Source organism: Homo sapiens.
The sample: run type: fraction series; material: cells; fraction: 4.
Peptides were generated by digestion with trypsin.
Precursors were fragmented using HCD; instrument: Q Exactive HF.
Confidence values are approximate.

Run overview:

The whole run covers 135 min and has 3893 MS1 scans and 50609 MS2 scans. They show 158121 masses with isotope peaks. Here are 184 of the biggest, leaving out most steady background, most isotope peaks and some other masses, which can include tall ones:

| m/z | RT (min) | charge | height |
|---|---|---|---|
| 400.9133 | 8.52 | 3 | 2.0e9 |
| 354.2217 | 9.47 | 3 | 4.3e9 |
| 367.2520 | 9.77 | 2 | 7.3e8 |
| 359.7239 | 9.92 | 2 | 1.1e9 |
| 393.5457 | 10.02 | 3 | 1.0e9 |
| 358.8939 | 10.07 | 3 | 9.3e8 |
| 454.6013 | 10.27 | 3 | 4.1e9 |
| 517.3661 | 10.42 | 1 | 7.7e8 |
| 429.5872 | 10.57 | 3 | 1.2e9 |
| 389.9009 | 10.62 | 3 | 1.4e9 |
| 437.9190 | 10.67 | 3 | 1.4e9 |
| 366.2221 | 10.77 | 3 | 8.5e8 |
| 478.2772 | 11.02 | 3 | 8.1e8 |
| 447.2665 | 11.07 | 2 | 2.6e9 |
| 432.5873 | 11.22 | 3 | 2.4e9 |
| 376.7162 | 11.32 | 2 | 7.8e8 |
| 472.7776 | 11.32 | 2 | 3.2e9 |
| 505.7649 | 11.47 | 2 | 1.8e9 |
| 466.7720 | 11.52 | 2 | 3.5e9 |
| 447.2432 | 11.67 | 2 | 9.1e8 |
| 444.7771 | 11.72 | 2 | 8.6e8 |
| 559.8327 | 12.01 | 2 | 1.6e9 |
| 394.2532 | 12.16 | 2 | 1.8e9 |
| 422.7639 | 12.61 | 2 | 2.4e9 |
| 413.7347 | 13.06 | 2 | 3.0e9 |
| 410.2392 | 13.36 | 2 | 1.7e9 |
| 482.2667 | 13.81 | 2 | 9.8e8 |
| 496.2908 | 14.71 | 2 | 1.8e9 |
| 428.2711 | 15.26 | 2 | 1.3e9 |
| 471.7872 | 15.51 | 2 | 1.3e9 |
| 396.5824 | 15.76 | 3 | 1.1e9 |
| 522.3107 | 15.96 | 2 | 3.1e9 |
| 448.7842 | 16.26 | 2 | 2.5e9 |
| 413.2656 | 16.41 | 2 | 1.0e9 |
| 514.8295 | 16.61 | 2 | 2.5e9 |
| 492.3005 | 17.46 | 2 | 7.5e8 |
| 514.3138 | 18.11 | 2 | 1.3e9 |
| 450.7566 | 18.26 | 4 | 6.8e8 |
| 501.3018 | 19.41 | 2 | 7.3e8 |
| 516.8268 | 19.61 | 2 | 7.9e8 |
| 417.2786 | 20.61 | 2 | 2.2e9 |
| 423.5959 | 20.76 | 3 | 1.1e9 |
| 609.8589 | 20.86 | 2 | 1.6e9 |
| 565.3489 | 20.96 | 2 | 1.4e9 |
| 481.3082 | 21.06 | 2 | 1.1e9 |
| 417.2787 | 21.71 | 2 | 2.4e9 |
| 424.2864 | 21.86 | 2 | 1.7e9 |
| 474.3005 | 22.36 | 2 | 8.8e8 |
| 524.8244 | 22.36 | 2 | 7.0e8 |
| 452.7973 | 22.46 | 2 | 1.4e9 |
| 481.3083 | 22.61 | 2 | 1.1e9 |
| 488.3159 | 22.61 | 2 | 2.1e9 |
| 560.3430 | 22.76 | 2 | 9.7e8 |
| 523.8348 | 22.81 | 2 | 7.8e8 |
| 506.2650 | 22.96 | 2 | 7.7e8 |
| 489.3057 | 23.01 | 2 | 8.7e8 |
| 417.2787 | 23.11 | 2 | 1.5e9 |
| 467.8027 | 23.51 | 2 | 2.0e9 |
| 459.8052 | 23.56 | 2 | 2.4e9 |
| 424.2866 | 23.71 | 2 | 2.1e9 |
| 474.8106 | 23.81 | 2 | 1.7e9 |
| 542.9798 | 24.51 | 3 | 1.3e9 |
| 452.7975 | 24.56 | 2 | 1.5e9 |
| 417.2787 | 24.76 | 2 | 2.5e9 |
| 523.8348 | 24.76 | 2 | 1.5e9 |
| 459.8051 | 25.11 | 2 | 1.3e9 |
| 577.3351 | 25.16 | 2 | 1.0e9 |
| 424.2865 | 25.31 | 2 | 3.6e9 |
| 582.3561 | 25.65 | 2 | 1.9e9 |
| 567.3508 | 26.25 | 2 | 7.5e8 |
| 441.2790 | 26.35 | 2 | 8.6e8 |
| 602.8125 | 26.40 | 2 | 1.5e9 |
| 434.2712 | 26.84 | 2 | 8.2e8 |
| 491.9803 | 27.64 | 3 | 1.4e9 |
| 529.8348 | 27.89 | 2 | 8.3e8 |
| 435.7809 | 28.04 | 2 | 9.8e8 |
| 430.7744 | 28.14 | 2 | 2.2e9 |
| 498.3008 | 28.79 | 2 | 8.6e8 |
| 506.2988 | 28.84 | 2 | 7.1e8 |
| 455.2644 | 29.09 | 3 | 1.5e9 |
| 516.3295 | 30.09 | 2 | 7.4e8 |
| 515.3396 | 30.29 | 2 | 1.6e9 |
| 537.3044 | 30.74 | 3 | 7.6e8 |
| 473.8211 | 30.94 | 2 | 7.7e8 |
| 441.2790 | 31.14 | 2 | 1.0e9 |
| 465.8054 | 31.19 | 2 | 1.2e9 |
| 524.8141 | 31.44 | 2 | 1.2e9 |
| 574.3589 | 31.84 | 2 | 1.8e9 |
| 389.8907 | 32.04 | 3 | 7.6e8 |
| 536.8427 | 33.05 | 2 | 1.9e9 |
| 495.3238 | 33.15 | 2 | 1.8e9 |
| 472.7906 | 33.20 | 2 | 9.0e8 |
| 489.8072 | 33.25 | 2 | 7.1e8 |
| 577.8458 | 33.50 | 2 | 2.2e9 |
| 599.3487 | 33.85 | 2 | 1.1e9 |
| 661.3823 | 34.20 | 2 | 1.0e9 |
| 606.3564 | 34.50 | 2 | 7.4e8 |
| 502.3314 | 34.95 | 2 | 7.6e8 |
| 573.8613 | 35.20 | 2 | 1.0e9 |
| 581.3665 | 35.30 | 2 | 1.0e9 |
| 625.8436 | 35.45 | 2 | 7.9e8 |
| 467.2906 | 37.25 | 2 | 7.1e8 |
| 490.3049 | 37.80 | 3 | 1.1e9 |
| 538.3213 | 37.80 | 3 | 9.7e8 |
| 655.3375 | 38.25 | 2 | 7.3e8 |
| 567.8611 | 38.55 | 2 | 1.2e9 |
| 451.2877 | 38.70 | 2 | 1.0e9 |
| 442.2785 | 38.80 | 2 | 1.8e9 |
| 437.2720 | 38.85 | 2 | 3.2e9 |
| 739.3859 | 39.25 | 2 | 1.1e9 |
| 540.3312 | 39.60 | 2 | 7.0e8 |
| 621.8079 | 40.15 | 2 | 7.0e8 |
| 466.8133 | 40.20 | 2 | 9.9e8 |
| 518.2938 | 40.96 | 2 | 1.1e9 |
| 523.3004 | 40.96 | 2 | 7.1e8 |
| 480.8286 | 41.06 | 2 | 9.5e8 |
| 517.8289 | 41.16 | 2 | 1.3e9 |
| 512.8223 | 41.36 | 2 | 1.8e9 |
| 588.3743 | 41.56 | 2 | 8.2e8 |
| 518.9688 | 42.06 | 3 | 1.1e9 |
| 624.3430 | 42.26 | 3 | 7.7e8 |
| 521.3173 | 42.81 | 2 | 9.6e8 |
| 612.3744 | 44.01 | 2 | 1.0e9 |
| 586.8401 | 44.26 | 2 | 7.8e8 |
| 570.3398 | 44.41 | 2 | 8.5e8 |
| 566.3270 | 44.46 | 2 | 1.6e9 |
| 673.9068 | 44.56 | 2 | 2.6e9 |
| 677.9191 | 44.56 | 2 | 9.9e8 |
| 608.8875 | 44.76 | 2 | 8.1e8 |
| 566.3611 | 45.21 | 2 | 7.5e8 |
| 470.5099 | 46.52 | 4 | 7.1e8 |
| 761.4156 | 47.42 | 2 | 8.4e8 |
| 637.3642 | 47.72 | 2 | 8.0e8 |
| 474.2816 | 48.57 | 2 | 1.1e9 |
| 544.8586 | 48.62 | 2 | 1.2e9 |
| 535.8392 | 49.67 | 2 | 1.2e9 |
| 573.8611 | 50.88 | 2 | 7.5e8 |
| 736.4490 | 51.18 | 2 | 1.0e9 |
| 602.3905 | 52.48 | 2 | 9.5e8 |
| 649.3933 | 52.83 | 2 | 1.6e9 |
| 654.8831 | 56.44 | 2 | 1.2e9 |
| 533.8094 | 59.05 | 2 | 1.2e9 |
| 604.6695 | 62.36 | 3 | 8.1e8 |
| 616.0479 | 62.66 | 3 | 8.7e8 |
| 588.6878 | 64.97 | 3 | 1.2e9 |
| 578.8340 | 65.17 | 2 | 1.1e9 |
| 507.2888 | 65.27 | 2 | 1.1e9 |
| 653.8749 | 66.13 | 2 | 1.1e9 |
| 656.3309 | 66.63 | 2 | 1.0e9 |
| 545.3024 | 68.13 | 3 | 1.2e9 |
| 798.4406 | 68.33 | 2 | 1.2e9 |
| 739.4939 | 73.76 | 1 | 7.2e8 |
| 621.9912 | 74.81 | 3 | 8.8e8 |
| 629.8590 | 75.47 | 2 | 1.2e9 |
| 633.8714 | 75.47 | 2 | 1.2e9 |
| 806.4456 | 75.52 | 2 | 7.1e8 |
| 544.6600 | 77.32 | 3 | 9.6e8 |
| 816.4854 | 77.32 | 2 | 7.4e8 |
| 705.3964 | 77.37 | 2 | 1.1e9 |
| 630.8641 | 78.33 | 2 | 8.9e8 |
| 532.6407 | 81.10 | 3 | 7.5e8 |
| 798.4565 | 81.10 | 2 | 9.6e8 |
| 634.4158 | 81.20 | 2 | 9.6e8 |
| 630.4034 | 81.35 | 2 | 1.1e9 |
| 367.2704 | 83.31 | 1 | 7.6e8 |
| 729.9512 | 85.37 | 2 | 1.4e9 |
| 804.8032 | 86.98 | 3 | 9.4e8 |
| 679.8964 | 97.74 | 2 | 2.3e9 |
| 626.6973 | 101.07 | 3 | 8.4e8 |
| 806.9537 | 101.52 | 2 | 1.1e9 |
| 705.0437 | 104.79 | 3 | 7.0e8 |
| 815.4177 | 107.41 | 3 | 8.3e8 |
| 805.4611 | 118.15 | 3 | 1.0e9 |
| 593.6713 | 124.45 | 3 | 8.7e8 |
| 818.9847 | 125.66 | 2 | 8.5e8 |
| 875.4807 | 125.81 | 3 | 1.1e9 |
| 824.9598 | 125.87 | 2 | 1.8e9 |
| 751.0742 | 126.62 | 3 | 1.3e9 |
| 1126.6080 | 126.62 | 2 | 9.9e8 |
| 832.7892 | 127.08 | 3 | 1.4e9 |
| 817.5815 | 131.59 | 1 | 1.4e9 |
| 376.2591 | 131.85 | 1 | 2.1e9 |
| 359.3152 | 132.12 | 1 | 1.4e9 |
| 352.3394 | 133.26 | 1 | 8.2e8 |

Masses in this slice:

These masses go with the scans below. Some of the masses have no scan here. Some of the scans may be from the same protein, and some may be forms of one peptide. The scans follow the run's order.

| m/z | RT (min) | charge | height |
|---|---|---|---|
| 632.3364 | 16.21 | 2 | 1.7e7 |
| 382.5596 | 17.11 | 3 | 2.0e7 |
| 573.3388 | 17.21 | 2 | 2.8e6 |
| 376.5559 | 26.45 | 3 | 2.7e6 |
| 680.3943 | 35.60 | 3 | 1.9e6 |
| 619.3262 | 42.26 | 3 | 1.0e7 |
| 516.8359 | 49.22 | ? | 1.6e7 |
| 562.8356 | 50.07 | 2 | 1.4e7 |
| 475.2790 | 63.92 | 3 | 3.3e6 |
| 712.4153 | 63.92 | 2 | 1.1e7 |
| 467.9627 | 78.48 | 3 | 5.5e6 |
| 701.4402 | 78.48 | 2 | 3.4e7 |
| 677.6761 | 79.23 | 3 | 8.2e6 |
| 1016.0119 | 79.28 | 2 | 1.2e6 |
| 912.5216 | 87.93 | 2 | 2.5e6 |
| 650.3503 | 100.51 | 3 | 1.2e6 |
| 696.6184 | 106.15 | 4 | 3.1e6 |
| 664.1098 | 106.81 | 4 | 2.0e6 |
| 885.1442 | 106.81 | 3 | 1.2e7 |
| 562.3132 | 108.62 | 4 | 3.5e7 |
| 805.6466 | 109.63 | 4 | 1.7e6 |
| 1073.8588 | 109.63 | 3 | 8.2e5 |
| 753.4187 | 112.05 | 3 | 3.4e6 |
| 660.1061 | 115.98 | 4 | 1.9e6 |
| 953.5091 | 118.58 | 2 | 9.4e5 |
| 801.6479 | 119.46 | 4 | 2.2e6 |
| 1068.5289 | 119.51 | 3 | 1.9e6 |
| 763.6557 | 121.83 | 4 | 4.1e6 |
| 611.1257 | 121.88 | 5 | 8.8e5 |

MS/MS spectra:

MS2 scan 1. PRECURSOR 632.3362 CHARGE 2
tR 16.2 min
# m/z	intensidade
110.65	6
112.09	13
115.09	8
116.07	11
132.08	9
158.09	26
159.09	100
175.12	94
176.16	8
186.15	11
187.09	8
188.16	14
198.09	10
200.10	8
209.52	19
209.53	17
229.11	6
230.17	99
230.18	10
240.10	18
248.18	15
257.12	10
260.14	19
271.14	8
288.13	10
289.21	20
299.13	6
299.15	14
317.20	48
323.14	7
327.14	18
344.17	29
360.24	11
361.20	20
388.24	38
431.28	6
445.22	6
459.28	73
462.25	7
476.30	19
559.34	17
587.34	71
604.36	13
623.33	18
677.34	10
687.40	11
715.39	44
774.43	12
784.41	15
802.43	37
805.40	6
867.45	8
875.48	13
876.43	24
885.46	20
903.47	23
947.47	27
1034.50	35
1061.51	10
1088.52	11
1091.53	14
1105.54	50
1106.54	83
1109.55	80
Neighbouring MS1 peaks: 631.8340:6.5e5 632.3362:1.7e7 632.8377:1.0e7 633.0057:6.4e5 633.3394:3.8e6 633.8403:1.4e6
Top candidate: (+229.16)-SAAQQSTWR
Confidence: 99%
Other possibilities: none
From: ATP-binding cassette sub-family B member 6 (ABCB6, Q9NP58)
Fragment ions: 112.09: imm. R-NH3 | 158.09: y_1-NH3 | 159.09: imm. W | 175.12: y_1 | 200.10: AQ internal | 230.17: intact tag | 257.12: QQ internal | 260.14: TW-CO internal | 271.14: AAQ internal | 288.13: TW internal | 289.21: a_1 | 317.20: b_1 | 344.17: y_2-NH3 | 360.24: a_2 | 361.20: y_2 | 388.24: b_2 | 431.28: a_3 | 445.22: y_3-NH3 | 459.28: b_3 | 462.25: y_3 | 559.34: a_4 | 587.34: b_4 | 623.33: p-H2O++ | 677.34: y_5 | 687.40: a_5 | 715.39: b_5 | 774.43: a_6 | 784.41: b_6-H2O | 802.43: b_6 | 805.40: y_6 | 875.48: a_7 | 876.43: y_7 | 885.46: b_7-H2O | 903.47: b_7 | 947.47: y_8

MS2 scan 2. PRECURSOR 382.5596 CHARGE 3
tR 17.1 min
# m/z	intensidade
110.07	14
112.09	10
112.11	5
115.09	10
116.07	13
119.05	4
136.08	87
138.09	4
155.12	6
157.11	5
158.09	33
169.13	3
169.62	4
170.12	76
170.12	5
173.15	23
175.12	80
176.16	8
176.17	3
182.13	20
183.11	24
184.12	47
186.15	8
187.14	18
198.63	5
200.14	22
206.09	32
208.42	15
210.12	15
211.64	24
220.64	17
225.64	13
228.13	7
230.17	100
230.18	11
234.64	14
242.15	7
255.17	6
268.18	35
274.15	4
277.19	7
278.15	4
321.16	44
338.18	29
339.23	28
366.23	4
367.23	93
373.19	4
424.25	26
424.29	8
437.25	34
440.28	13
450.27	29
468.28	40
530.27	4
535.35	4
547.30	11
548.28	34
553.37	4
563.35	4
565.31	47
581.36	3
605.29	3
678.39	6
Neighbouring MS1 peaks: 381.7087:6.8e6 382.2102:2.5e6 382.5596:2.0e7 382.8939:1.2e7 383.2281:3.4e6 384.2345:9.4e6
Top candidate: (+229.16)-HTIQVYR
Confidence: 99%
Other possibilities: none
From: Ubiquitin thioesterase otulin (OTULIN, Q96BN8)
Fragment ions: 110.07: imm. H | 112.09: imm. R-NH3 | 136.08: imm. Y | 157.11: y_1-H2O | 158.09: y_1-NH3 | 175.12: y_1 | 184.12: b_1++ | 200.14: QV-CO internal | 225.64: b_2-H2O++ | 228.13: QV internal | 230.17: intact tag | 234.64: b_2++ | 242.15: IQ internal | 321.16: y_2-NH3 | 338.18: y_2 | 339.23: a_1 | 367.23: b_1 | 437.25: y_3 | 440.28: a_2 | 450.27: b_2-H2O | 468.28: b_2 | 547.30: y_4-H2O | 548.28: y_4-NH3 | 553.37: a_3 | 563.35: b_3-H2O | 565.31: y_4 | 581.36: b_3 | 678.39: y_5

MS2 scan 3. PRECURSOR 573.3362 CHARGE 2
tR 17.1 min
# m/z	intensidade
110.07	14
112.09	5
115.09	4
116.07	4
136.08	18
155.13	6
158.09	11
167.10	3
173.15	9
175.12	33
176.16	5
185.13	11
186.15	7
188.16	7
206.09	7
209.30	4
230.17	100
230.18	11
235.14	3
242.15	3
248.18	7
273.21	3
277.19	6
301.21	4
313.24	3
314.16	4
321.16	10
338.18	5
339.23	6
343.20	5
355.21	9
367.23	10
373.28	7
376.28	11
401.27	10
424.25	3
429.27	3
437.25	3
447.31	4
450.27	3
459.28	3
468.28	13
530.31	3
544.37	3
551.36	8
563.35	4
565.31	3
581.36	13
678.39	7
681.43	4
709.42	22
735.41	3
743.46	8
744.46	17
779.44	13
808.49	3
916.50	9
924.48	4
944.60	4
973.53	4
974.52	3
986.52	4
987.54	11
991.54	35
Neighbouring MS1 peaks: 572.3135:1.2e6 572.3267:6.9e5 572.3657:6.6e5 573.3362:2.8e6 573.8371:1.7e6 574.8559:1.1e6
The same neutral mass as scan 2, at another charge and at about the same time. Shared peaks include scan 2's b_1, b_2, b_3, y_1, y_2, y_3, y_4 and y_5.
Top candidate: (+229.16)-HTIQVYR
Confidence: 99%
Other possibilities: none
From: Ubiquitin thioesterase otulin (OTULIN, Q96BN8)
Fragment ions: 110.07: imm. H | 112.09: imm. R-NH3 | 136.08: imm. Y | 158.09: y_1-NH3 | 175.12: y_1 | 230.17: intact tag | 321.16: y_2-NH3 | 338.18: y_2 | 339.23: a_1 | 343.20: TIQ internal | 355.21: b_4++ | 367.23: b_1 | 437.25: y_3 | 450.27: b_2-H2O | 468.28: b_2 | 563.35: b_3-H2O | 565.31: y_4 | 581.36: b_3 | 678.39: y_5 | 681.43: a_4 | 709.42: b_4 | 779.44: y_6 | 808.49: b_5

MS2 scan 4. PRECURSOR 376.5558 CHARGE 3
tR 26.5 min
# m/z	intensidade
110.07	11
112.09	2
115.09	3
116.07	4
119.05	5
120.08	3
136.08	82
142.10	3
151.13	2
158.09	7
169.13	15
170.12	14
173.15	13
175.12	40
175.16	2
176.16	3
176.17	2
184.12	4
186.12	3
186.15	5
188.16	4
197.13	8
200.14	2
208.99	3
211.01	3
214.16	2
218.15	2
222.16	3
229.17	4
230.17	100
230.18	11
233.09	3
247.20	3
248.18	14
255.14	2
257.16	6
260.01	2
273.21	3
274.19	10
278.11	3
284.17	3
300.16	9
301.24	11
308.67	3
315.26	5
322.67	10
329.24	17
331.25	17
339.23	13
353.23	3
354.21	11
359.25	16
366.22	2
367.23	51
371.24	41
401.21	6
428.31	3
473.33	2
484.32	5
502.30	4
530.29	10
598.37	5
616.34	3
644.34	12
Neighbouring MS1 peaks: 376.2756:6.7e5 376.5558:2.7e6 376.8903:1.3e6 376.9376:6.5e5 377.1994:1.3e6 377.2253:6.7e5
Top candidate: (+229.16)-HYNIPVR
Confidence: 99%
Other possibilities: none
From: Ubiquitin thioesterase otulin (OTULIN, Q96BN8)
Fragment ions: 110.07: imm. H | 112.09: imm. R-NH3 | 136.08: imm. Y | 158.09: y_1-NH3 | 169.13: PV-CO internal | 175.12: y_1 | 184.12: b_1++ | 186.12: y_3++ | 197.13: PV internal | 230.17: intact tag | 257.16: y_2-NH3 | 274.19: y_2 | 278.11: YN internal | 322.67: b_3++ | 339.23: a_1 | 353.23: y_3-H2O | 354.21: y_3-NH3 | 367.23: b_1 | 371.24: y_3 | 484.32: y_4 | 502.30: a_2 | 530.29: b_2 | 598.37: y_5 | 616.34: a_3 | 644.34: b_3

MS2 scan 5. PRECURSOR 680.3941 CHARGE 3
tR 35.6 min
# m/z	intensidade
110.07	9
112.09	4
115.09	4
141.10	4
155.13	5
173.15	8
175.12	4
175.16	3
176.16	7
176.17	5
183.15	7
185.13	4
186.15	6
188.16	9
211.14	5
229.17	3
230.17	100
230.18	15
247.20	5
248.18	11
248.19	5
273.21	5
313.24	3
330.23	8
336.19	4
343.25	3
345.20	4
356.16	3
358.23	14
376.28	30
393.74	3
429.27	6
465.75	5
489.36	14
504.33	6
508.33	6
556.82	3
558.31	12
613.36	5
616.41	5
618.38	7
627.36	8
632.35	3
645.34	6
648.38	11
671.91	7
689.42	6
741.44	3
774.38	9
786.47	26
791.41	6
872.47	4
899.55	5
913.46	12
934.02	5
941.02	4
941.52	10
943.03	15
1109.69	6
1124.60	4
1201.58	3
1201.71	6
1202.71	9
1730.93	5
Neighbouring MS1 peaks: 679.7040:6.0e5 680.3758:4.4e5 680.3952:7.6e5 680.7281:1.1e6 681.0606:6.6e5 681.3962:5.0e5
Top candidate: (+229.16)-QAESERPILPANQK(+229.16)
Confidence: 99%
Other possibilities: none
From: Microprocessor complex subunit DGCR8 (DGCR8, Q8WYQ5)
Fragment ions: 112.09: imm. R-NH3 | 230.17: intact tag | 330.23: a_1 | 358.23: b_1 | 376.28: y_1 | 393.74: y_5++ | 429.27: b_2 | 465.75: b_6++ | 504.33: y_2 | 558.31: b_3 | 618.38: y_3 | 627.36: b_9++ | 645.34: b_4 | 689.42: y_4 | 741.44: y_11++ | 774.38: b_5 | 786.47: y_5 | 899.55: y_6 | 913.46: b_6-NH3 | 1109.69: y_8

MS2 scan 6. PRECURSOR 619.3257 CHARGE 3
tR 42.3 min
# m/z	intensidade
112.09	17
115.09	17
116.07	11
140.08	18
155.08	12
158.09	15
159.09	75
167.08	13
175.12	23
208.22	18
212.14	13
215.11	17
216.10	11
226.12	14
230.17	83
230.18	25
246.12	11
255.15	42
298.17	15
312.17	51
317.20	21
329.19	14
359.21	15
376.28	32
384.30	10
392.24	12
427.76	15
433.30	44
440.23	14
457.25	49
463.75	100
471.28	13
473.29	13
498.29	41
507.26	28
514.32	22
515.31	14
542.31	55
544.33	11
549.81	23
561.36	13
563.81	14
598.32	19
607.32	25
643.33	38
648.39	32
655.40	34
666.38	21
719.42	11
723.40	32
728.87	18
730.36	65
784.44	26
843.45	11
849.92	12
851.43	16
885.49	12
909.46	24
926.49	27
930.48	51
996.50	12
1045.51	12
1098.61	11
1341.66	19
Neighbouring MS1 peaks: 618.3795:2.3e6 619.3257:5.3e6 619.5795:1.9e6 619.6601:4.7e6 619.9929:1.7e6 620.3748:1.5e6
Top candidate: (+229.16)-ERPAGADSLSWGAGPR
Confidence: 99%
Other possibilities: none
From: ATP-binding cassette sub-family B member 6 (ABCB6, Q9NP58)
Fragment ions: 112.09: imm. R-NH3 | 155.08: GP internal | 158.09: y_1-NH3 | 159.09: imm. W | 175.12: y_1 | 226.12: PAG internal | 230.17: intact tag | 255.15: y_2-NH3 | 298.17: b_3-NH3++ | 312.17: y_3-NH3 | 329.19: y_3 | 359.21: b_1 | 440.23: y_5-NH3 | 457.25: y_5 | 463.75: b_7++ | 498.29: b_2-NH3 | 507.26: b_8++ | 515.31: b_2 | 563.81: b_9++ | 598.32: b_10-H2O++ | 607.32: b_10++ | 643.33: y_6 | 666.38: b_4-NH3 | 723.40: b_5-NH3 | 728.87: b_12++ | 730.36: y_7 | 843.45: y_8 | 909.46: b_7-NH3 | 926.49: b_7 | 930.48: y_9 | 996.50: b_8-NH3 | 1045.51: y_10 | 1341.66: y_14

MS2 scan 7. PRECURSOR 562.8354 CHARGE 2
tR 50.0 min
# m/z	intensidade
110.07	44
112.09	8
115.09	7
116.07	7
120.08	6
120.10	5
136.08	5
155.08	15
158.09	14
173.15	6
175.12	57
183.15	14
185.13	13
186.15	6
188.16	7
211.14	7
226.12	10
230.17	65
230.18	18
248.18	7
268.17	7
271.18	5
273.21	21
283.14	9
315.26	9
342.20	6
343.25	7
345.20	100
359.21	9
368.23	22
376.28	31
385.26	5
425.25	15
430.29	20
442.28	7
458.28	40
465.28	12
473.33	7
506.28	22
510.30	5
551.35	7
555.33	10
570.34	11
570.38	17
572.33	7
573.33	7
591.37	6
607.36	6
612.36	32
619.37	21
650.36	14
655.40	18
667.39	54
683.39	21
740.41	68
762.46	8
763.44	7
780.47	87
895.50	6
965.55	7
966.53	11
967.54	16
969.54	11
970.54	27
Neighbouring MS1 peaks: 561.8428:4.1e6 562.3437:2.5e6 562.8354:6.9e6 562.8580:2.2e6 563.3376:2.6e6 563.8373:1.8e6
Top candidate: (+229.16)-DLPGAGPLR
Confidence: 99%
Other possibilities: none
From: ATP-binding cassette sub-family B member 6 (ABCB6, Q9NP58)
Fragment ions: 112.09: imm. R-NH3 | 155.08: PG internal | 158.09: y_1-NH3 | 175.12: y_1 | 183.15: LP-CO internal | 211.14: LP internal | 226.12: PGA internal | 230.17: intact tag | 268.17: LPG internal | 271.18: y_2-NH3 | 283.14: PGAG internal | 345.20: b_1 | 368.23: y_3-NH3 | 385.26: y_3 | 425.25: y_4-NH3 | 430.29: a_2 | 442.28: y_4 | 458.28: b_2 | 555.33: b_3 | 570.34: y_6 | 612.36: b_4 | 650.36: y_7-NH3 | 655.40: a_5 | 667.39: y_7 | 683.39: b_5 | 740.41: b_6 | 763.44: y_8-NH3 | 780.47: y_8

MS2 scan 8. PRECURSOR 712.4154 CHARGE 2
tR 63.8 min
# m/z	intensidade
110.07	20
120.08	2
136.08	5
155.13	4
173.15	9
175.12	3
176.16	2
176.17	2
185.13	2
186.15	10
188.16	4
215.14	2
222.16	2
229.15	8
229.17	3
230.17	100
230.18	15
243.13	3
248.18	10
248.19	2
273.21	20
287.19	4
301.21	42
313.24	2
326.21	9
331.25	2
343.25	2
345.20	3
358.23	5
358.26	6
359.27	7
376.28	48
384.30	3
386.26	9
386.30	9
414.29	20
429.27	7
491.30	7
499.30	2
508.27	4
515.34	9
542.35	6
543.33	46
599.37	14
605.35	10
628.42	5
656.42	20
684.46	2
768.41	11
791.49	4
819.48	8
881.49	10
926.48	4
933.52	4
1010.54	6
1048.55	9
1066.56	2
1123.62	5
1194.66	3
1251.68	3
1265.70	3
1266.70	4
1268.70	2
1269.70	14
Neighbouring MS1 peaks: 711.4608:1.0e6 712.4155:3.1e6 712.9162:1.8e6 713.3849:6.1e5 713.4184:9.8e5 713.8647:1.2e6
Top candidate: (+229.16)-AIELYNDK(+229.16)
Confidence: 99%
Other possibilities: none
From: Ubiquitin thioesterase otulin (OTULIN, Q96BN8)
Fragment ions: 136.08: imm. Y | 215.14: IE-CO internal | 230.17: intact tag | 243.13: IE internal | 273.21: a_1 | 301.21: b_1 | 358.26: y_1-H2O | 376.28: y_1 | 386.30: a_2 | 414.29: b_2 | 491.30: y_2 | 515.34: a_3 | 543.33: b_3 | 605.35: y_3 | 628.42: a_4 | 656.42: b_4 | 768.41: y_4 | 791.49: a_5 | 819.48: b_5 | 881.49: y_5 | 933.52: b_6 | 1010.54: y_6 | 1048.55: b_7 | 1123.62: y_7

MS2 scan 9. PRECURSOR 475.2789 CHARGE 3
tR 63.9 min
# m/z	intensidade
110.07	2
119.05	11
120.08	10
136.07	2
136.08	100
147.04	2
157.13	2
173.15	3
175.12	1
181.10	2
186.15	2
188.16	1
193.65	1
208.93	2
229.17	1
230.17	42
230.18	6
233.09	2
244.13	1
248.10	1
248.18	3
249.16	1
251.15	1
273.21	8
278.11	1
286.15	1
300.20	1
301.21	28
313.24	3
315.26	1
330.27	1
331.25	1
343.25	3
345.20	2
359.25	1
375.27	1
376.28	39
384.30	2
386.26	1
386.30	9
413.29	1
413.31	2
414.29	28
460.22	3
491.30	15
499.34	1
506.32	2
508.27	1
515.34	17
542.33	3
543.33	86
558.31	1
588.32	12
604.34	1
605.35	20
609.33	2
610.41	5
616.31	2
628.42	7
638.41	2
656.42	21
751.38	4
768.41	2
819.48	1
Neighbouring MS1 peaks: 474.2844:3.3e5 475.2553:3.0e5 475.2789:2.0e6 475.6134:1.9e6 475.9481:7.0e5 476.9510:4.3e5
The same neutral mass as scan 8, at another charge and at about the same time. Recurring here: scan 8's b_2, b_3, b_4, b_5, y_1, y_2, y_3 and y_4.
Top candidate: (+229.16)-AIELYNDK(+229.16)
Confidence: 99%
Other possibilities: none
From: Ubiquitin thioesterase otulin (OTULIN, Q96BN8)
Fragment ions: 136.08: imm. Y | 230.17: intact tag | 273.21: a_1 | 278.11: YN internal | 301.21: b_1 | 359.25: y_1-NH3 | 376.28: y_1 | 386.30: a_2 | 414.29: b_2 | 491.30: y_2 | 515.34: a_3 | 543.33: b_3 | 588.32: y_3-NH3 | 605.35: y_3 | 628.42: a_4 | 638.41: b_4-H2O | 656.42: b_4 | 751.38: y_4-NH3 | 768.41: y_4 | 819.48: b_5

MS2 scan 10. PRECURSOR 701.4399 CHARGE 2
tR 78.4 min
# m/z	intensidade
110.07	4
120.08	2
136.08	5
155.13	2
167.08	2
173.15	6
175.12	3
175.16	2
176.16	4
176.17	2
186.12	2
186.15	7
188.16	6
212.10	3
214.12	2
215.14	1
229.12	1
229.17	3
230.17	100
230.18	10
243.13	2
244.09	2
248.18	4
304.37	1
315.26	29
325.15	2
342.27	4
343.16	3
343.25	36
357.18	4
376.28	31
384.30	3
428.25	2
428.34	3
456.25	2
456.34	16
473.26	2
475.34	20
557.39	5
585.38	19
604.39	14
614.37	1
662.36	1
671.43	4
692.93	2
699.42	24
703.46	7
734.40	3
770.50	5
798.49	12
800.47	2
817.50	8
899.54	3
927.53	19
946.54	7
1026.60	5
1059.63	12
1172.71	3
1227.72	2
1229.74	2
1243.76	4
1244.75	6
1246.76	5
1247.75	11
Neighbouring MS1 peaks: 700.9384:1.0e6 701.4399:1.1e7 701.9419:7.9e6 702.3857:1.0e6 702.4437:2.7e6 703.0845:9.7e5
Top candidate: (+229.16)-ILENVEVK(+229.16)
Confidence: 99%
Other possibilities: none
From: Peptidyl-prolyl cis-trans isomerase D (PPID, Q08752)
Fragment ions: 186.12: NV-CO internal | 214.12: NV internal | 215.14: LE-CO internal | 229.12: VE internal | 230.17: intact tag | 243.13: LE internal | 244.09: EN internal | 315.26: a_1 | 325.15: ENV-H2O internal | 343.16: ENV internal | 343.25: b_1 | 357.18: LEN internal | 376.28: y_1 | 428.34: a_2 | 456.25: LENV internal | 456.34: b_2 | 475.34: y_2 | 557.39: a_3 | 585.38: b_3 | 604.39: y_3 | 671.43: a_4 | 692.93: p-NH3++ | 699.42: b_4 | 703.46: y_4 | 770.50: a_5 | 798.49: b_5 | 800.47: y_5-NH3 | 817.50: y_5 | 899.54: a_6 | 927.53: b_6 | 946.54: y_6 | 1026.60: b_7 | 1059.63: y_7

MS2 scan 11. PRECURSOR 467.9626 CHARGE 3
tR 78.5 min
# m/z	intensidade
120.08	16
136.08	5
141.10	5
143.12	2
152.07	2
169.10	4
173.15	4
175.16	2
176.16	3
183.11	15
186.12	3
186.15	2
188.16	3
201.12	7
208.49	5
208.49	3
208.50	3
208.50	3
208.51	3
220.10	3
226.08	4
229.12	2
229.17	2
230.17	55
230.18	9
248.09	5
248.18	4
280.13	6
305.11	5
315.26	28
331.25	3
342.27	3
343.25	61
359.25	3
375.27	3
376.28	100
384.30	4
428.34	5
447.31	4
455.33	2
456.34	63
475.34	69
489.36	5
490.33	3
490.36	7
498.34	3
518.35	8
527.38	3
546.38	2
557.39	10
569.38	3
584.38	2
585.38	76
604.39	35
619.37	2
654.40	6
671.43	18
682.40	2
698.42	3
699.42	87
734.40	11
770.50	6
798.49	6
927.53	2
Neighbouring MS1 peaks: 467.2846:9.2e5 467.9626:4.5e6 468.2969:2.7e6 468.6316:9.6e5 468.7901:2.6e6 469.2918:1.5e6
Same neutral mass as scan 10, in a different charge state and at about the same time. Recurring here: that scan's b_2, b_3, b_4, b_5, b_6, y_1, y_2 and y_3.
Top candidate: (+229.16)-ILENVEVK(+229.16)
Confidence: 99%
Other possibilities: none
From: Peptidyl-prolyl cis-trans isomerase D (PPID, Q08752)
Fragment ions: 201.12: VE-CO internal | 229.12: VE internal | 230.17: intact tag | 315.26: a_1 | 343.25: b_1 | 359.25: y_1-NH3 | 376.28: y_1 | 428.34: a_2 | 456.34: b_2 | 475.34: y_2 | 557.39: a_3 | 585.38: b_3 | 604.39: y_3 | 671.43: a_4 | 682.40: b_4-NH3 | 699.42: b_4 | 770.50: a_5 | 798.49: b_5 | 927.53: b_6

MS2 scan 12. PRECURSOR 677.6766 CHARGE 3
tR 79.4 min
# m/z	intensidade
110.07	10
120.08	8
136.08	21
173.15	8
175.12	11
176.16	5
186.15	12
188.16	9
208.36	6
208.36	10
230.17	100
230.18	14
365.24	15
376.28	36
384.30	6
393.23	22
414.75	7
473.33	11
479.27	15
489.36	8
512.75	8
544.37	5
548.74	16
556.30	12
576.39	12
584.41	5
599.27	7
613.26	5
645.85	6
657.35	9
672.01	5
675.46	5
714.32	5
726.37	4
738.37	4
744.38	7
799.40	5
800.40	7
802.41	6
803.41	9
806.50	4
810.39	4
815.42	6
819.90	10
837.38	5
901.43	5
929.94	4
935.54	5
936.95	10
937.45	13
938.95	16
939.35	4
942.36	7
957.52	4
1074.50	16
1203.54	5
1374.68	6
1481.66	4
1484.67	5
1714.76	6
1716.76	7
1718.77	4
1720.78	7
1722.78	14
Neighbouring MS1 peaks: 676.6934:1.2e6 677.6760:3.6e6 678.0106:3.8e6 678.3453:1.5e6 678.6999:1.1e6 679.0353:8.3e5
Top candidate: (+229.16)-YYTSASGDEMVSLK(+229.16) and a sodium ion in place of a proton (+21.982 Da), position not fixed by the fragments
Confidence: 90%
Other possibilities: none
From: Heat shock protein HSP 90-alpha (HSP90AA1, P07900)
Fragment ions: 136.08: imm. Y | 230.17: intact tag | 365.24: a_1 | 376.28: y_1 | 393.23: b_1 | 479.27: y_6++ | 489.36: y_2 | 556.30: b_2 | 576.39: y_3 | 657.35: b_3 | 672.01: p-NH3+++ | 675.46: y_4 | 726.37: b_4-H2O | 738.37: y_12++ | 744.38: b_4 | 806.50: y_5 | 815.42: b_5 | 819.90: y_13++ | 957.52: y_6 | 1074.50: b_8 | 1374.68: y_11

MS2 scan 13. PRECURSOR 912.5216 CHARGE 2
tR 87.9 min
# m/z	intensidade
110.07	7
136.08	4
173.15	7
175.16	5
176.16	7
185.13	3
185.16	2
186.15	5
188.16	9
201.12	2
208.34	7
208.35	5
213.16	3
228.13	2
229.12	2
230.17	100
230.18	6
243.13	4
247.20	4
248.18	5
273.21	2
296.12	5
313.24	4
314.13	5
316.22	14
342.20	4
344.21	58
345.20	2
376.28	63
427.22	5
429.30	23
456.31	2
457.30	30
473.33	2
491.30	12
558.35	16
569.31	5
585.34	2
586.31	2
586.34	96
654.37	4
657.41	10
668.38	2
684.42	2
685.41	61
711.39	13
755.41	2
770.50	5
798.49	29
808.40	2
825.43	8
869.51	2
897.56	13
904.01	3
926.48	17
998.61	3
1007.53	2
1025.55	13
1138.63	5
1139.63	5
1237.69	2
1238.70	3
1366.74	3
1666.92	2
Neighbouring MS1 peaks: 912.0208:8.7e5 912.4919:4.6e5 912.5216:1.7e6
Top candidate: (+229.16)-NLEVIVTNGYDK(+229.16) picked at isotope +1
Confidence: 99%
Other possibilities: none
From: Acyl-CoA-binding domain-containing protein 5 (ACBD5, Q5T8D3)
Fragment ions: 136.08: imm. Y | 185.16: VI-CO internal | 201.12: VT internal | 213.16: VI internal | 229.12: EV internal | 230.17: intact tag | 243.13: LE internal | 316.22: a_1 | 342.20: LEV internal | 344.21: b_1 | 376.28: y_1 | 429.30: a_2 | 457.30: b_2 | 491.30: y_2 | 558.35: a_3 | 569.31: b_3-NH3 | 586.34: b_3 | 654.37: y_3 | 657.41: a_4 | 668.38: b_4-NH3 | 685.41: b_4 | 711.39: y_4 | 770.50: a_5 | 798.49: b_5 | 808.40: y_5-NH3 | 825.43: y_5 | 897.56: b_6 | 926.48: y_6 | 998.61: b_7 | 1007.53: y_7-H2O | 1025.55: y_7 | 1138.63: y_8 | 1139.63: y_8 isotope | 1237.69: y_9 | 1238.70: y_9 isotope | 1366.74: y_10

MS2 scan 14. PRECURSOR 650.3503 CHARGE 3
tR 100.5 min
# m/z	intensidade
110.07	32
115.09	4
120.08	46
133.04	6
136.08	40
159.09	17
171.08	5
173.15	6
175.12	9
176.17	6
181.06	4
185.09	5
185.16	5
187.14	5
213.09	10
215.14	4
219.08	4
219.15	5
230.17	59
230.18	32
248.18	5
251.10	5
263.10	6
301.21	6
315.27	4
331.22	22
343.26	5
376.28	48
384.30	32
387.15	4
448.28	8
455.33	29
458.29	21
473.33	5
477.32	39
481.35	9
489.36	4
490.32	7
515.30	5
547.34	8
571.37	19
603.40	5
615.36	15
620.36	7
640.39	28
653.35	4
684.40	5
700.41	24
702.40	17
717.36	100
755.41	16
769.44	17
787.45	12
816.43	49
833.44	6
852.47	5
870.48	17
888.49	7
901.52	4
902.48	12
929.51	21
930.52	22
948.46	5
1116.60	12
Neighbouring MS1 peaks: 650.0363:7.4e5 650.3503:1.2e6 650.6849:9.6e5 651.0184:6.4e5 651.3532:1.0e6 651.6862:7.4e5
Top candidate: not identified

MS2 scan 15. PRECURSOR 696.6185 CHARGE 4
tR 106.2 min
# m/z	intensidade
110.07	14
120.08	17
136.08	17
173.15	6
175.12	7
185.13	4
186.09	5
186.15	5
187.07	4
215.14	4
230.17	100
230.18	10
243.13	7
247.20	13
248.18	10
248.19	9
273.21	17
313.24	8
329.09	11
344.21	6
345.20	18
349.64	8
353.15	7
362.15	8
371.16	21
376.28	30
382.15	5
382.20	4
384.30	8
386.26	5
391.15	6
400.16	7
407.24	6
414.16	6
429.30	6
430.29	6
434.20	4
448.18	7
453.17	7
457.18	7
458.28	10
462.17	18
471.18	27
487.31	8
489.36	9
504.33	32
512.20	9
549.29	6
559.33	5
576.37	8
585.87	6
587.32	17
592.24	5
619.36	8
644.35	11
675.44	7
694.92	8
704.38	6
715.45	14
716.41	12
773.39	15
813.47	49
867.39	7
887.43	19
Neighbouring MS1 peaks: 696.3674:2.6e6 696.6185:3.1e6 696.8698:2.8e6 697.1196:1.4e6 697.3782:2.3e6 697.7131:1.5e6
Top candidate: not identified

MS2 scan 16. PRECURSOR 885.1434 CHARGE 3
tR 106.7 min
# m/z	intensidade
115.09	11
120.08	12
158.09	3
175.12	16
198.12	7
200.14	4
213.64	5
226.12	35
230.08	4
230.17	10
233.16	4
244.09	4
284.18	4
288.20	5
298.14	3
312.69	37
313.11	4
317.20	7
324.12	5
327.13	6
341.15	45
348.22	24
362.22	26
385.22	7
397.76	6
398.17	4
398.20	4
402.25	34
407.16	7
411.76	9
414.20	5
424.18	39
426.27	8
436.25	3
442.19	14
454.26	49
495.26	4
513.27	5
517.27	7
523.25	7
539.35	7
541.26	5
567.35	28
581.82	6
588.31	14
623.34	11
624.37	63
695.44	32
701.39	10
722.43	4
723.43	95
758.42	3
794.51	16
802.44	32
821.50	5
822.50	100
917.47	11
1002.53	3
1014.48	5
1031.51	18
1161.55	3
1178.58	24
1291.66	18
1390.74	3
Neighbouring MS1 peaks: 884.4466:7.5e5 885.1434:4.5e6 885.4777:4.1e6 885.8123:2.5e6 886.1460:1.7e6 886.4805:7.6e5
Top candidate: (+229.16)-SHIGVVPQDTVLFNDTIADNIR
Confidence: 99%
Other possibilities: none
From: ATP-binding cassette sub-family B member 6 (ABCB6, Q9NP58)
Fragment ions: 120.08: imm. F | 158.09: y_1-NH3 | 175.12: y_1 | 198.12: PQ-CO internal | 226.12: PQ internal | 230.08: ND internal | 230.17: intact tag | 244.09: QD internal | 284.18: b_3++ | 288.20: y_2 | 312.69: b_4++ | 317.20: b_1 | 341.15: PQD internal | 362.22: b_5++ | 385.22: y_3-NH3 | 402.25: y_3 | 411.76: b_6++ | 414.20: IADN internal | 426.27: a_2 | 436.25: b_2-H2O | 442.19: PQDT internal | 454.26: b_2 | 517.27: y_4 | 539.35: a_3 | 541.26: PQDTV internal | 567.35: b_3 | 581.82: b_9++ | 588.31: y_5 | 623.34: b_10-H2O++ | 624.37: b_4 | 695.44: a_5 | 701.39: y_6 | 723.43: b_5 | 794.51: a_6 | 802.44: y_7 | 822.50: b_6 | 917.47: y_8 | 1014.48: y_9-NH3 | 1031.51: y_9 | 1161.55: y_10-NH3 | 1178.58: y_10 | 1291.66: y_11 | 1390.74: y_12

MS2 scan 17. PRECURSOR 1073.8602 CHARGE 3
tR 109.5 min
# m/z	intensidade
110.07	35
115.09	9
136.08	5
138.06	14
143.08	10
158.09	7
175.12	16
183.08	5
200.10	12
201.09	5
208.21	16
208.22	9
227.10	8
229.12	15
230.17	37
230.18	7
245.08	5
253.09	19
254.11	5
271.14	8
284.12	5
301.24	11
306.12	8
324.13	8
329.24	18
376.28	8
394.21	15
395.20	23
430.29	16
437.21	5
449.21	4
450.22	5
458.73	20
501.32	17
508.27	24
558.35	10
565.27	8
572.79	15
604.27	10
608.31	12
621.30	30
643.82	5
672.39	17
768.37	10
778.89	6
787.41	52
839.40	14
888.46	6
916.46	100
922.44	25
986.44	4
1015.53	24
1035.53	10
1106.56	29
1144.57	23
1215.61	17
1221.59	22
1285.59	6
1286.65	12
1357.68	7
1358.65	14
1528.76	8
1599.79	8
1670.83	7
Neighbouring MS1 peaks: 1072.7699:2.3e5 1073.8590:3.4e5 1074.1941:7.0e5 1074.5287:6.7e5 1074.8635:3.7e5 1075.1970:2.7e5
Top candidate: (+229.16)-VTAGNDEVEAAAQAAGIHDAIM(+15.99)AFPEGYR
Confidence: 99%
Other possibilities: none
From: ATP-binding cassette sub-family B member 6 (ABCB6, Q9NP58)
Fragment ions: 110.07: imm. H | 115.09: AA-CO internal | 136.08: imm. Y | 143.08: AA internal | 158.09: y_1-NH3 | 175.12: y_1 | 183.08: EA-H2O internal | 200.10: AQ internal | 201.09: EA internal | 227.10: PE internal | 229.12: EV internal | 230.17: intact tag | 245.08: DE internal | 253.09: HD internal | 254.11: y_4-NH3++ | 271.14: AAQ internal | 284.12: PEG internal | 301.24: a_1 | 324.13: HDA internal | 329.24: b_1 | 395.20: y_3 | 430.29: b_2 | 437.21: IHDA internal | 501.32: b_3 | 558.35: b_4 | 604.27: y_5-NH3 | 621.30: y_5 | 672.39: b_5 | 768.37: y_6 | 787.41: b_6 | 839.40: y_7 | 888.46: a_7 | 916.46: b_7 | 922.44: y_8-CH4SO | 986.44: y_8 | 1015.53: b_8 | 1035.53: y_9-CH4SO | 1106.56: y_10-CH4SO | 1144.57: b_9 | 1215.61: b_10 | 1221.59: y_11-CH4SO | 1285.59: y_11 | 1286.65: b_11 | 1357.68: b_12 | 1358.65: y_12-CH4SO | 1528.76: y_14-CH4SO | 1599.79: y_15-CH4SO | 1670.83: y_16-CH4SO

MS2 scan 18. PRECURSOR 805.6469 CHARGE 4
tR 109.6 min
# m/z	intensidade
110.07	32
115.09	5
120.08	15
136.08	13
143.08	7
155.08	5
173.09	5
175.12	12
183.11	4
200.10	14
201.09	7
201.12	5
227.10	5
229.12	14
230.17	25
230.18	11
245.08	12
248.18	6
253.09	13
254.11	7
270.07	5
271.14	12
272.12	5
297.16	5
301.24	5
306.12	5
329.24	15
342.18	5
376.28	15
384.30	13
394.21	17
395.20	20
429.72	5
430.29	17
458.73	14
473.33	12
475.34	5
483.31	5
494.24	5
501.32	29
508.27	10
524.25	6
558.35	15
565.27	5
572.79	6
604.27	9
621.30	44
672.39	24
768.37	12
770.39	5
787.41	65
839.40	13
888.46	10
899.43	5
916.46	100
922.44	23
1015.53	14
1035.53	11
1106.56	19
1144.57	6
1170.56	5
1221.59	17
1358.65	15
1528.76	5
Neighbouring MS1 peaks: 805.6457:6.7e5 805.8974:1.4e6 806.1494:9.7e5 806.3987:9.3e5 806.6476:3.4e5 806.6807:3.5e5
The same neutral mass as scan 17, at another charge and at about the same time. Shared peaks include that scan's b_7, b_8, b_9, y_1, y_3, y_5, y_6 and y_7.
Top candidate: (+229.16)-VTAGNDEVEAAAQAAGIHDAIM(+15.99)AFPEGYR
Confidence: 99%
Other possibilities: none
From: ATP-binding cassette sub-family B member 6 (ABCB6, Q9NP58)
Fragment ions: 110.07: imm. H | 115.09: AA-CO internal | 120.08: imm. F | 136.08: imm. Y | 143.08: AA internal | 155.08: TA-H2O internal | 173.09: TA internal | 175.12: y_1 | 200.10: AQ internal | 201.09: EA internal | 201.12: EV-CO internal | 227.10: PE internal | 229.12: EV internal | 230.17: intact tag | 245.08: DE internal | 253.09: HD internal | 254.11: y_4-NH3++ | 271.14: AAQ internal | 272.12: EAA internal | 301.24: a_1 | 329.24: b_1 | 342.18: AAAQ internal | 395.20: y_3 | 430.29: b_2 | 473.33: a_3 | 483.31: b_3-H2O | 501.32: b_3 | 524.25: y_4 | 558.35: b_4 | 604.27: y_5-NH3 | 621.30: y_5 | 672.39: b_5 | 768.37: y_6 | 770.39: b_6-NH3 | 787.41: b_6 | 839.40: y_7 | 888.46: a_7 | 899.43: b_7-NH3 | 916.46: b_7 | 922.44: y_8-CH4SO | 1015.53: b_8 | 1035.53: y_9-CH4SO | 1106.56: y_10-CH4SO | 1144.57: b_9 | 1170.56: y_10 | 1221.59: y_11-CH4SO | 1358.65: y_12-CH4SO | 1528.76: y_14-CH4SO

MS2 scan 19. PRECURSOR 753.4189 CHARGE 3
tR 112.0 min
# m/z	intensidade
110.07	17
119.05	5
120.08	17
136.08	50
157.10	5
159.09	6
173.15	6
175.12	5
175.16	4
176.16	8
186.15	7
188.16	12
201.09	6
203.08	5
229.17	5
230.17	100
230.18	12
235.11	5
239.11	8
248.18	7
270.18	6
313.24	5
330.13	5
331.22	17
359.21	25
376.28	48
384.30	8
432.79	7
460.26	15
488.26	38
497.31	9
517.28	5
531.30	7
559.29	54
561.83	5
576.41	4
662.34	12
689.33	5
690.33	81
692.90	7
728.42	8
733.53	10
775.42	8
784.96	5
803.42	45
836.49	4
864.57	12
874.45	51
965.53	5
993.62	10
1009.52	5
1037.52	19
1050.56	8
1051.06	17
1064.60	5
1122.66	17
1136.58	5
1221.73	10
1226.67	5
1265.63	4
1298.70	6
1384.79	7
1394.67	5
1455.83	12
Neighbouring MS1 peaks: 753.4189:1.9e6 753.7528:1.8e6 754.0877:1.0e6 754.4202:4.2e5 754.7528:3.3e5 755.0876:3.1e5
Top candidate: (+229.16)-EEAMIAYVEEMK(+229.16)K(+229.16)
Confidence: 99%
Other possibilities: none
From: Acyl-CoA-binding domain-containing protein 5 (ACBD5, Q5T8D3)
Fragment ions: 136.08: imm. Y | 201.09: EA internal | 203.08: AM internal | 230.17: intact tag | 235.11: AY internal | 331.22: a_1 | 359.21: b_1 | 376.28: y_1 | 432.79: y_3++ | 460.26: a_2 | 488.26: b_2 | 497.31: y_4++ | 531.30: a_3 | 559.29: b_3 | 561.83: y_5++ | 662.34: a_4 | 690.33: b_4 | 692.90: y_7++ | 728.42: y_8++ | 733.53: y_2 | 775.42: a_5 | 784.96: y_9++ | 803.42: b_5 | 864.57: y_3 | 874.45: b_6 | 993.62: y_4 | 1009.52: a_7 | 1037.52: b_7 | 1122.66: y_5 | 1136.58: b_8 | 1221.73: y_6 | 1265.63: b_9 | 1384.79: y_7 | 1394.67: b_10 | 1455.83: y_8

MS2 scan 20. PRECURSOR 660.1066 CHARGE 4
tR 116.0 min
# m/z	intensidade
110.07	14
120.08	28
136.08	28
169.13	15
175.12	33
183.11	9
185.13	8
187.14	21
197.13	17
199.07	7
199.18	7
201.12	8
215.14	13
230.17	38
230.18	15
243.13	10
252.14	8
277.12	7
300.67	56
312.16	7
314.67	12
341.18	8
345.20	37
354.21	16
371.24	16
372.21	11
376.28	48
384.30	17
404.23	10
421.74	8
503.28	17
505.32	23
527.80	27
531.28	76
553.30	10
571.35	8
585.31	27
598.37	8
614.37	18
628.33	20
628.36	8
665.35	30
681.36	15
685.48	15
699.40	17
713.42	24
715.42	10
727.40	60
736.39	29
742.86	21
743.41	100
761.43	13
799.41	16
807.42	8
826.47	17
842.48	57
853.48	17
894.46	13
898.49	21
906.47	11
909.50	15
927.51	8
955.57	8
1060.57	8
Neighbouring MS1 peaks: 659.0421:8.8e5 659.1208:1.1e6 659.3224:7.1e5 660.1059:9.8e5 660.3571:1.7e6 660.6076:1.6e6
Compared with scan 4, this peptide measures about 1509.75 Da heavier. Recurring here: scan 4's y_1, y_3 and y_5.
Top candidate: (+229.16)-DWPVVTLIAEDDRHYNIPVR
Confidence: 99%
Other possibilities: none
From: Ubiquitin thioesterase otulin (OTULIN, Q96BN8)
Fragment ions: 110.07: imm. H | 136.08: imm. Y | 175.12: y_1 | 230.17: intact tag | 345.20: b_1 | 354.21: y_3-NH3 | 371.24: y_3 | 503.28: a_2 | 527.80: y_8++ | 531.28: b_2 | 585.31: y_9++ | 598.37: y_5 | 628.33: b_3 | 699.40: a_4 | 727.40: b_4 | 742.86: y_12++ | 761.43: y_6 | 799.41: y_13++ | 826.47: b_5 | 898.49: y_7 | 906.47: y_15++ | 909.50: b_6-H2O | 927.51: b_6

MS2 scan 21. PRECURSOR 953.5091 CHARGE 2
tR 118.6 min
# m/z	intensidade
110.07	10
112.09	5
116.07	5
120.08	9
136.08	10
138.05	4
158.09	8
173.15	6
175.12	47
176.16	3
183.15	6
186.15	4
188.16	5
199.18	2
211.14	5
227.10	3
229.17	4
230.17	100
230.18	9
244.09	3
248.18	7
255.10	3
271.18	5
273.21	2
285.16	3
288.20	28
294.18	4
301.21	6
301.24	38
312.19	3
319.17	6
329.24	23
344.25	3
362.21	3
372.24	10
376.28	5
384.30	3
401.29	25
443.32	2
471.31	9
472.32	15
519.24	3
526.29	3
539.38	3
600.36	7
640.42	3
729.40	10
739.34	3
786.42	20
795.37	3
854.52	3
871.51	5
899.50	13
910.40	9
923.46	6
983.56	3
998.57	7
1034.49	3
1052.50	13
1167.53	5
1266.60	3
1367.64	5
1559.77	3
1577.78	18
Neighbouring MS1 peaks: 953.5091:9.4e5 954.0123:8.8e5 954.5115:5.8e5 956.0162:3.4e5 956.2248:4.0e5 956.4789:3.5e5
Top candidate: (+229.16)-VPLTVDEIASFGEGSR
Confidence: 99%
Other possibilities: none
From: FYVE and coiled-coil domain-containing protein 1 (FYCO1, Q9BQS8)
Fragment ions: 112.09: imm. R-NH3 | 120.08: imm. F | 158.09: y_1-NH3 | 175.12: y_1 | 230.17: intact tag | 244.09: GEG internal | 294.18: PLT-H2O internal | 301.24: a_1 | 312.19: PLT internal | 319.17: y_3 | 329.24: b_1 | 526.29: PLTVD internal | 539.38: b_3 | 640.42: b_4 | 739.34: y_7 | 854.52: b_6 | 923.46: y_9 | 983.56: b_7 | 1034.49: y_10-H2O | 1052.50: y_10 | 1167.53: y_11 | 1266.60: y_12 | 1367.64: y_13 | 1559.77: y_15-H2O | 1577.78: y_15

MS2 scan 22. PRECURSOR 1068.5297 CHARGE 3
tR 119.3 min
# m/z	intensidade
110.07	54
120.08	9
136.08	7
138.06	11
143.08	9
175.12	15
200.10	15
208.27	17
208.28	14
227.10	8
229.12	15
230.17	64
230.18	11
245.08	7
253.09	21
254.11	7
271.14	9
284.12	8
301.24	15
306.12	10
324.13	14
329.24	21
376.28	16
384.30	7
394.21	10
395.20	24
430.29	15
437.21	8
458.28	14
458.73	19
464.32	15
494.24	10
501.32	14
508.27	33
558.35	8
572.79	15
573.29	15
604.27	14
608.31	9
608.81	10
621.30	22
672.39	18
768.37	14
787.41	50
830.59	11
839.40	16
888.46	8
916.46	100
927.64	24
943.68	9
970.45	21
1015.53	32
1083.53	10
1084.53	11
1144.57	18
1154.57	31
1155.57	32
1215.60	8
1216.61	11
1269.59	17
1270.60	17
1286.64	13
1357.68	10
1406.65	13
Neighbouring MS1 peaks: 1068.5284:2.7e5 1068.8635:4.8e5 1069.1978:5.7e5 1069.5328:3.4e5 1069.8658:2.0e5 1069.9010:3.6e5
Against scan 18, the neutral mass is about 15.99 Da lighter. Shared peaks include that scan's b_7, b_8, b_9, y_1, y_3, y_5, y_6 and y_7. Shifted by that mass: that scan's y_10 to 1154.57.
Top candidate: (+229.16)-VTAGNDEVEAAAQAAGIHDAIMAFPEGYR
Confidence: 99%
Other possibilities: none
From: ATP-binding cassette sub-family B member 6 (ABCB6, Q9NP58)
Fragment ions: 110.07: imm. H | 120.08: imm. F | 136.08: imm. Y | 143.08: AA internal | 175.12: y_1 | 200.10: AQ internal | 227.10: PE internal | 229.12: EV internal | 230.17: intact tag | 245.08: DE internal | 253.09: HD internal | 254.11: y_4-NH3++ | 271.14: AAQ internal | 284.12: PEG internal | 301.24: a_1 | 324.13: HDA internal | 329.24: b_1 | 395.20: y_3 | 430.29: b_2 | 437.21: IHDA internal | 501.32: b_3 | 558.35: b_4 | 604.27: y_5-NH3 | 621.30: y_5 | 672.39: b_5 | 768.37: y_6 | 787.41: b_6 | 839.40: y_7 | 888.46: a_7 | 916.46: b_7 | 970.45: y_8 | 1015.53: b_8 | 1083.53: y_9 | 1084.53: y_9 isotope | 1144.57: b_9 | 1154.57: y_10 | 1155.57: y_10 isotope | 1215.60: b_10 | 1216.61: b_10 isotope | 1269.59: y_11 | 1270.60: y_11 isotope | 1286.64: b_11 | 1357.68: b_12 | 1406.65: y_12

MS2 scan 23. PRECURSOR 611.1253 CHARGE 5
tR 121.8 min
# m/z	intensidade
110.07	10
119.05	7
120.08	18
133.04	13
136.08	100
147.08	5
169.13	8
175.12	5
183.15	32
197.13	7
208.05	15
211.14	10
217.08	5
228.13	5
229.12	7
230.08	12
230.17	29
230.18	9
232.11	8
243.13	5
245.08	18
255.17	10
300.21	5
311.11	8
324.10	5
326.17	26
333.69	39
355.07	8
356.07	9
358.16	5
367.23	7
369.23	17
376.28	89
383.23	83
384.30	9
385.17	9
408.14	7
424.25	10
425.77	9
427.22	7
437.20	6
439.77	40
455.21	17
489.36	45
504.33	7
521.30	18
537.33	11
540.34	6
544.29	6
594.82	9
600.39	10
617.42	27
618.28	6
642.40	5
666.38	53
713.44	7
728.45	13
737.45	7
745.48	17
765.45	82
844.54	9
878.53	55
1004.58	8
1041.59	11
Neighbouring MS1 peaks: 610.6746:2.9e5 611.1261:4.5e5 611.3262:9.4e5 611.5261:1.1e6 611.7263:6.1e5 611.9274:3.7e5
Top candidate: (+229.16)-HGLEVIYM(+15.99)IEPIDEYC(+57.02)VQQLK(+229.16)
Confidence: 99%
Other possibilities: none
From: Heat shock protein HSP 90-alpha (HSP90AA1, P07900)
Fragment ions: 110.07: imm. H | 133.04: imm. C(cam) | 136.08: imm. Y | 183.15: PI-CO internal | 211.14: PI internal | 217.08: DE-CO internal | 228.13: VQ internal | 229.12: EV internal | 230.17: intact tag | 243.13: LE internal | 245.08: DE internal | 311.11: YM(+15.99) internal | 324.10: YC(+57.02) internal | 326.17: PID internal | 333.69: b_4++ | 358.16: IDE internal | 367.23: b_1 | 376.28: y_1 | 383.23: b_5++ | 408.14: DEY internal | 424.25: b_2 | 439.77: b_6++ | 455.21: EPID internal | 489.36: y_2 | 521.30: b_7++ | 537.33: b_3 | 594.82: b_8++ | 600.39: y_3-NH3 | 617.42: y_3 | 618.28: PIDEY internal | 666.38: b_4 | 728.45: y_4-NH3 | 737.45: a_5 | 745.48: y_4 | 765.45: b_5 | 844.54: y_5 | 878.53: b_6 | 1004.58: y_6 | 1041.59: b_7

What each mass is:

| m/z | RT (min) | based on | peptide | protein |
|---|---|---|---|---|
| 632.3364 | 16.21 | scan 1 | (+229.16)-SAAQQSTWR | ABCB6 |
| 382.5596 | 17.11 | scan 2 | (+229.16)-HTIQVYR | OTULIN |
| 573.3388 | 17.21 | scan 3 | (+229.16)-HTIQVYR | OTULIN |
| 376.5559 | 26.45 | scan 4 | (+229.16)-HYNIPVR | OTULIN |
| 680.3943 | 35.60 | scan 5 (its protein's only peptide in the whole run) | (+229.16)-QAESERPILPANQK(+229.16) | DGCR8 (rests on one peptide) |
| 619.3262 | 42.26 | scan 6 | (+229.16)-ERPAGADSLSWGAGPR | ABCB6 |
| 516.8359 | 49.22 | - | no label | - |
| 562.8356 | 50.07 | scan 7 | (+229.16)-DLPGAGPLR | ABCB6 |
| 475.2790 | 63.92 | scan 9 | (+229.16)-AIELYNDK(+229.16) | OTULIN |
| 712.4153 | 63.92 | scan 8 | (+229.16)-AIELYNDK(+229.16) | OTULIN |
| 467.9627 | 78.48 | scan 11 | (+229.16)-ILENVEVK(+229.16) | PPID |
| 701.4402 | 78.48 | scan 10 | (+229.16)-ILENVEVK(+229.16) | PPID |
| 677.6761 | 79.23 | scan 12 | (+229.16)-YYTSASGDEMVSLK(+229.16) and a sodium ion in place of a proton (+21.982 Da), position not fixed by the fragments | HSP90AA1 |
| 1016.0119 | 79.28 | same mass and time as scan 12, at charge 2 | (+229.16)-YYTSASGDEMVSLK(+229.16) + a sodium ion in place of a proton (+21.982 Da) (site open) | HSP90AA1 |
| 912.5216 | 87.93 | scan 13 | (+229.16)-NLEVIVTNGYDK(+229.16) picked at isotope +1 | ACBD5 |
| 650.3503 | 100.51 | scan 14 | no label | - |
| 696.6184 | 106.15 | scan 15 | no label | - |
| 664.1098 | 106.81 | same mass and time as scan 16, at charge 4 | (+229.16)-SHIGVVPQDTVLFNDTIADNIR | ABCB6 |
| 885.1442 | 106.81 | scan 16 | (+229.16)-SHIGVVPQDTVLFNDTIADNIR | ABCB6 |
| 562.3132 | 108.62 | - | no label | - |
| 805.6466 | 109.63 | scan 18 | (+229.16)-VTAGNDEVEAAAQAAGIHDAIM(+15.99)AFPEGYR | ABCB6 |
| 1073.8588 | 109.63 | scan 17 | (+229.16)-VTAGNDEVEAAAQAAGIHDAIM(+15.99)AFPEGYR | ABCB6 |
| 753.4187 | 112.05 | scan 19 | (+229.16)-EEAMIAYVEEMK(+229.16)K(+229.16) | ACBD5 |
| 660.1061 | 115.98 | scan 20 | (+229.16)-DWPVVTLIAEDDRHYNIPVR | OTULIN |
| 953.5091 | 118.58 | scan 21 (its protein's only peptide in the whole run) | (+229.16)-VPLTVDEIASFGEGSR | FYCO1 (rests on one peptide) |
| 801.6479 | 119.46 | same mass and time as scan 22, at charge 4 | (+229.16)-VTAGNDEVEAAAQAAGIHDAIMAFPEGYR | ABCB6 |
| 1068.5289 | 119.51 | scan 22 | (+229.16)-VTAGNDEVEAAAQAAGIHDAIMAFPEGYR | ABCB6 |
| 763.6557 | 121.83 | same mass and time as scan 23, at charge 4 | (+229.16)-HGLEVIYM(+15.99)IEPIDEYC(+57.02)VQQLK(+229.16) | HSP90AA1 |
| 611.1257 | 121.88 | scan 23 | (+229.16)-HGLEVIYM(+15.99)IEPIDEYC(+57.02)VQQLK(+229.16) | HSP90AA1 |

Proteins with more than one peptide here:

- Scans 1, 6, 7, 16, 17, 18 and 22: 5 peptides of ATP-binding cassette sub-family B member 6 (ABCB6, Q9NP58). These scans cover residues 54-69, 232-240, 576-584, 664-685 and 689-717 of its 842 residues.
- Scans 2, 3, 4, 8, 9 and 20: 4 peptides of Ubiquitin thioesterase otulin (OTULIN, Q96BN8). These scans cover residues 240-247, 300-306 and 326-345 of its 352 residues.
- Scans 12 and 23: 2 peptides of Heat shock protein HSP 90-alpha (HSP90AA1, P07900). These scans cover residues 465-478 and 514-534 of its 732 residues.
- Scans 13 and 19: 2 peptides of Acyl-CoA-binding domain-containing protein 5 (ACBD5, Q5T8D3). These scans cover residues 111-123 and 230-241 of its 534 residues.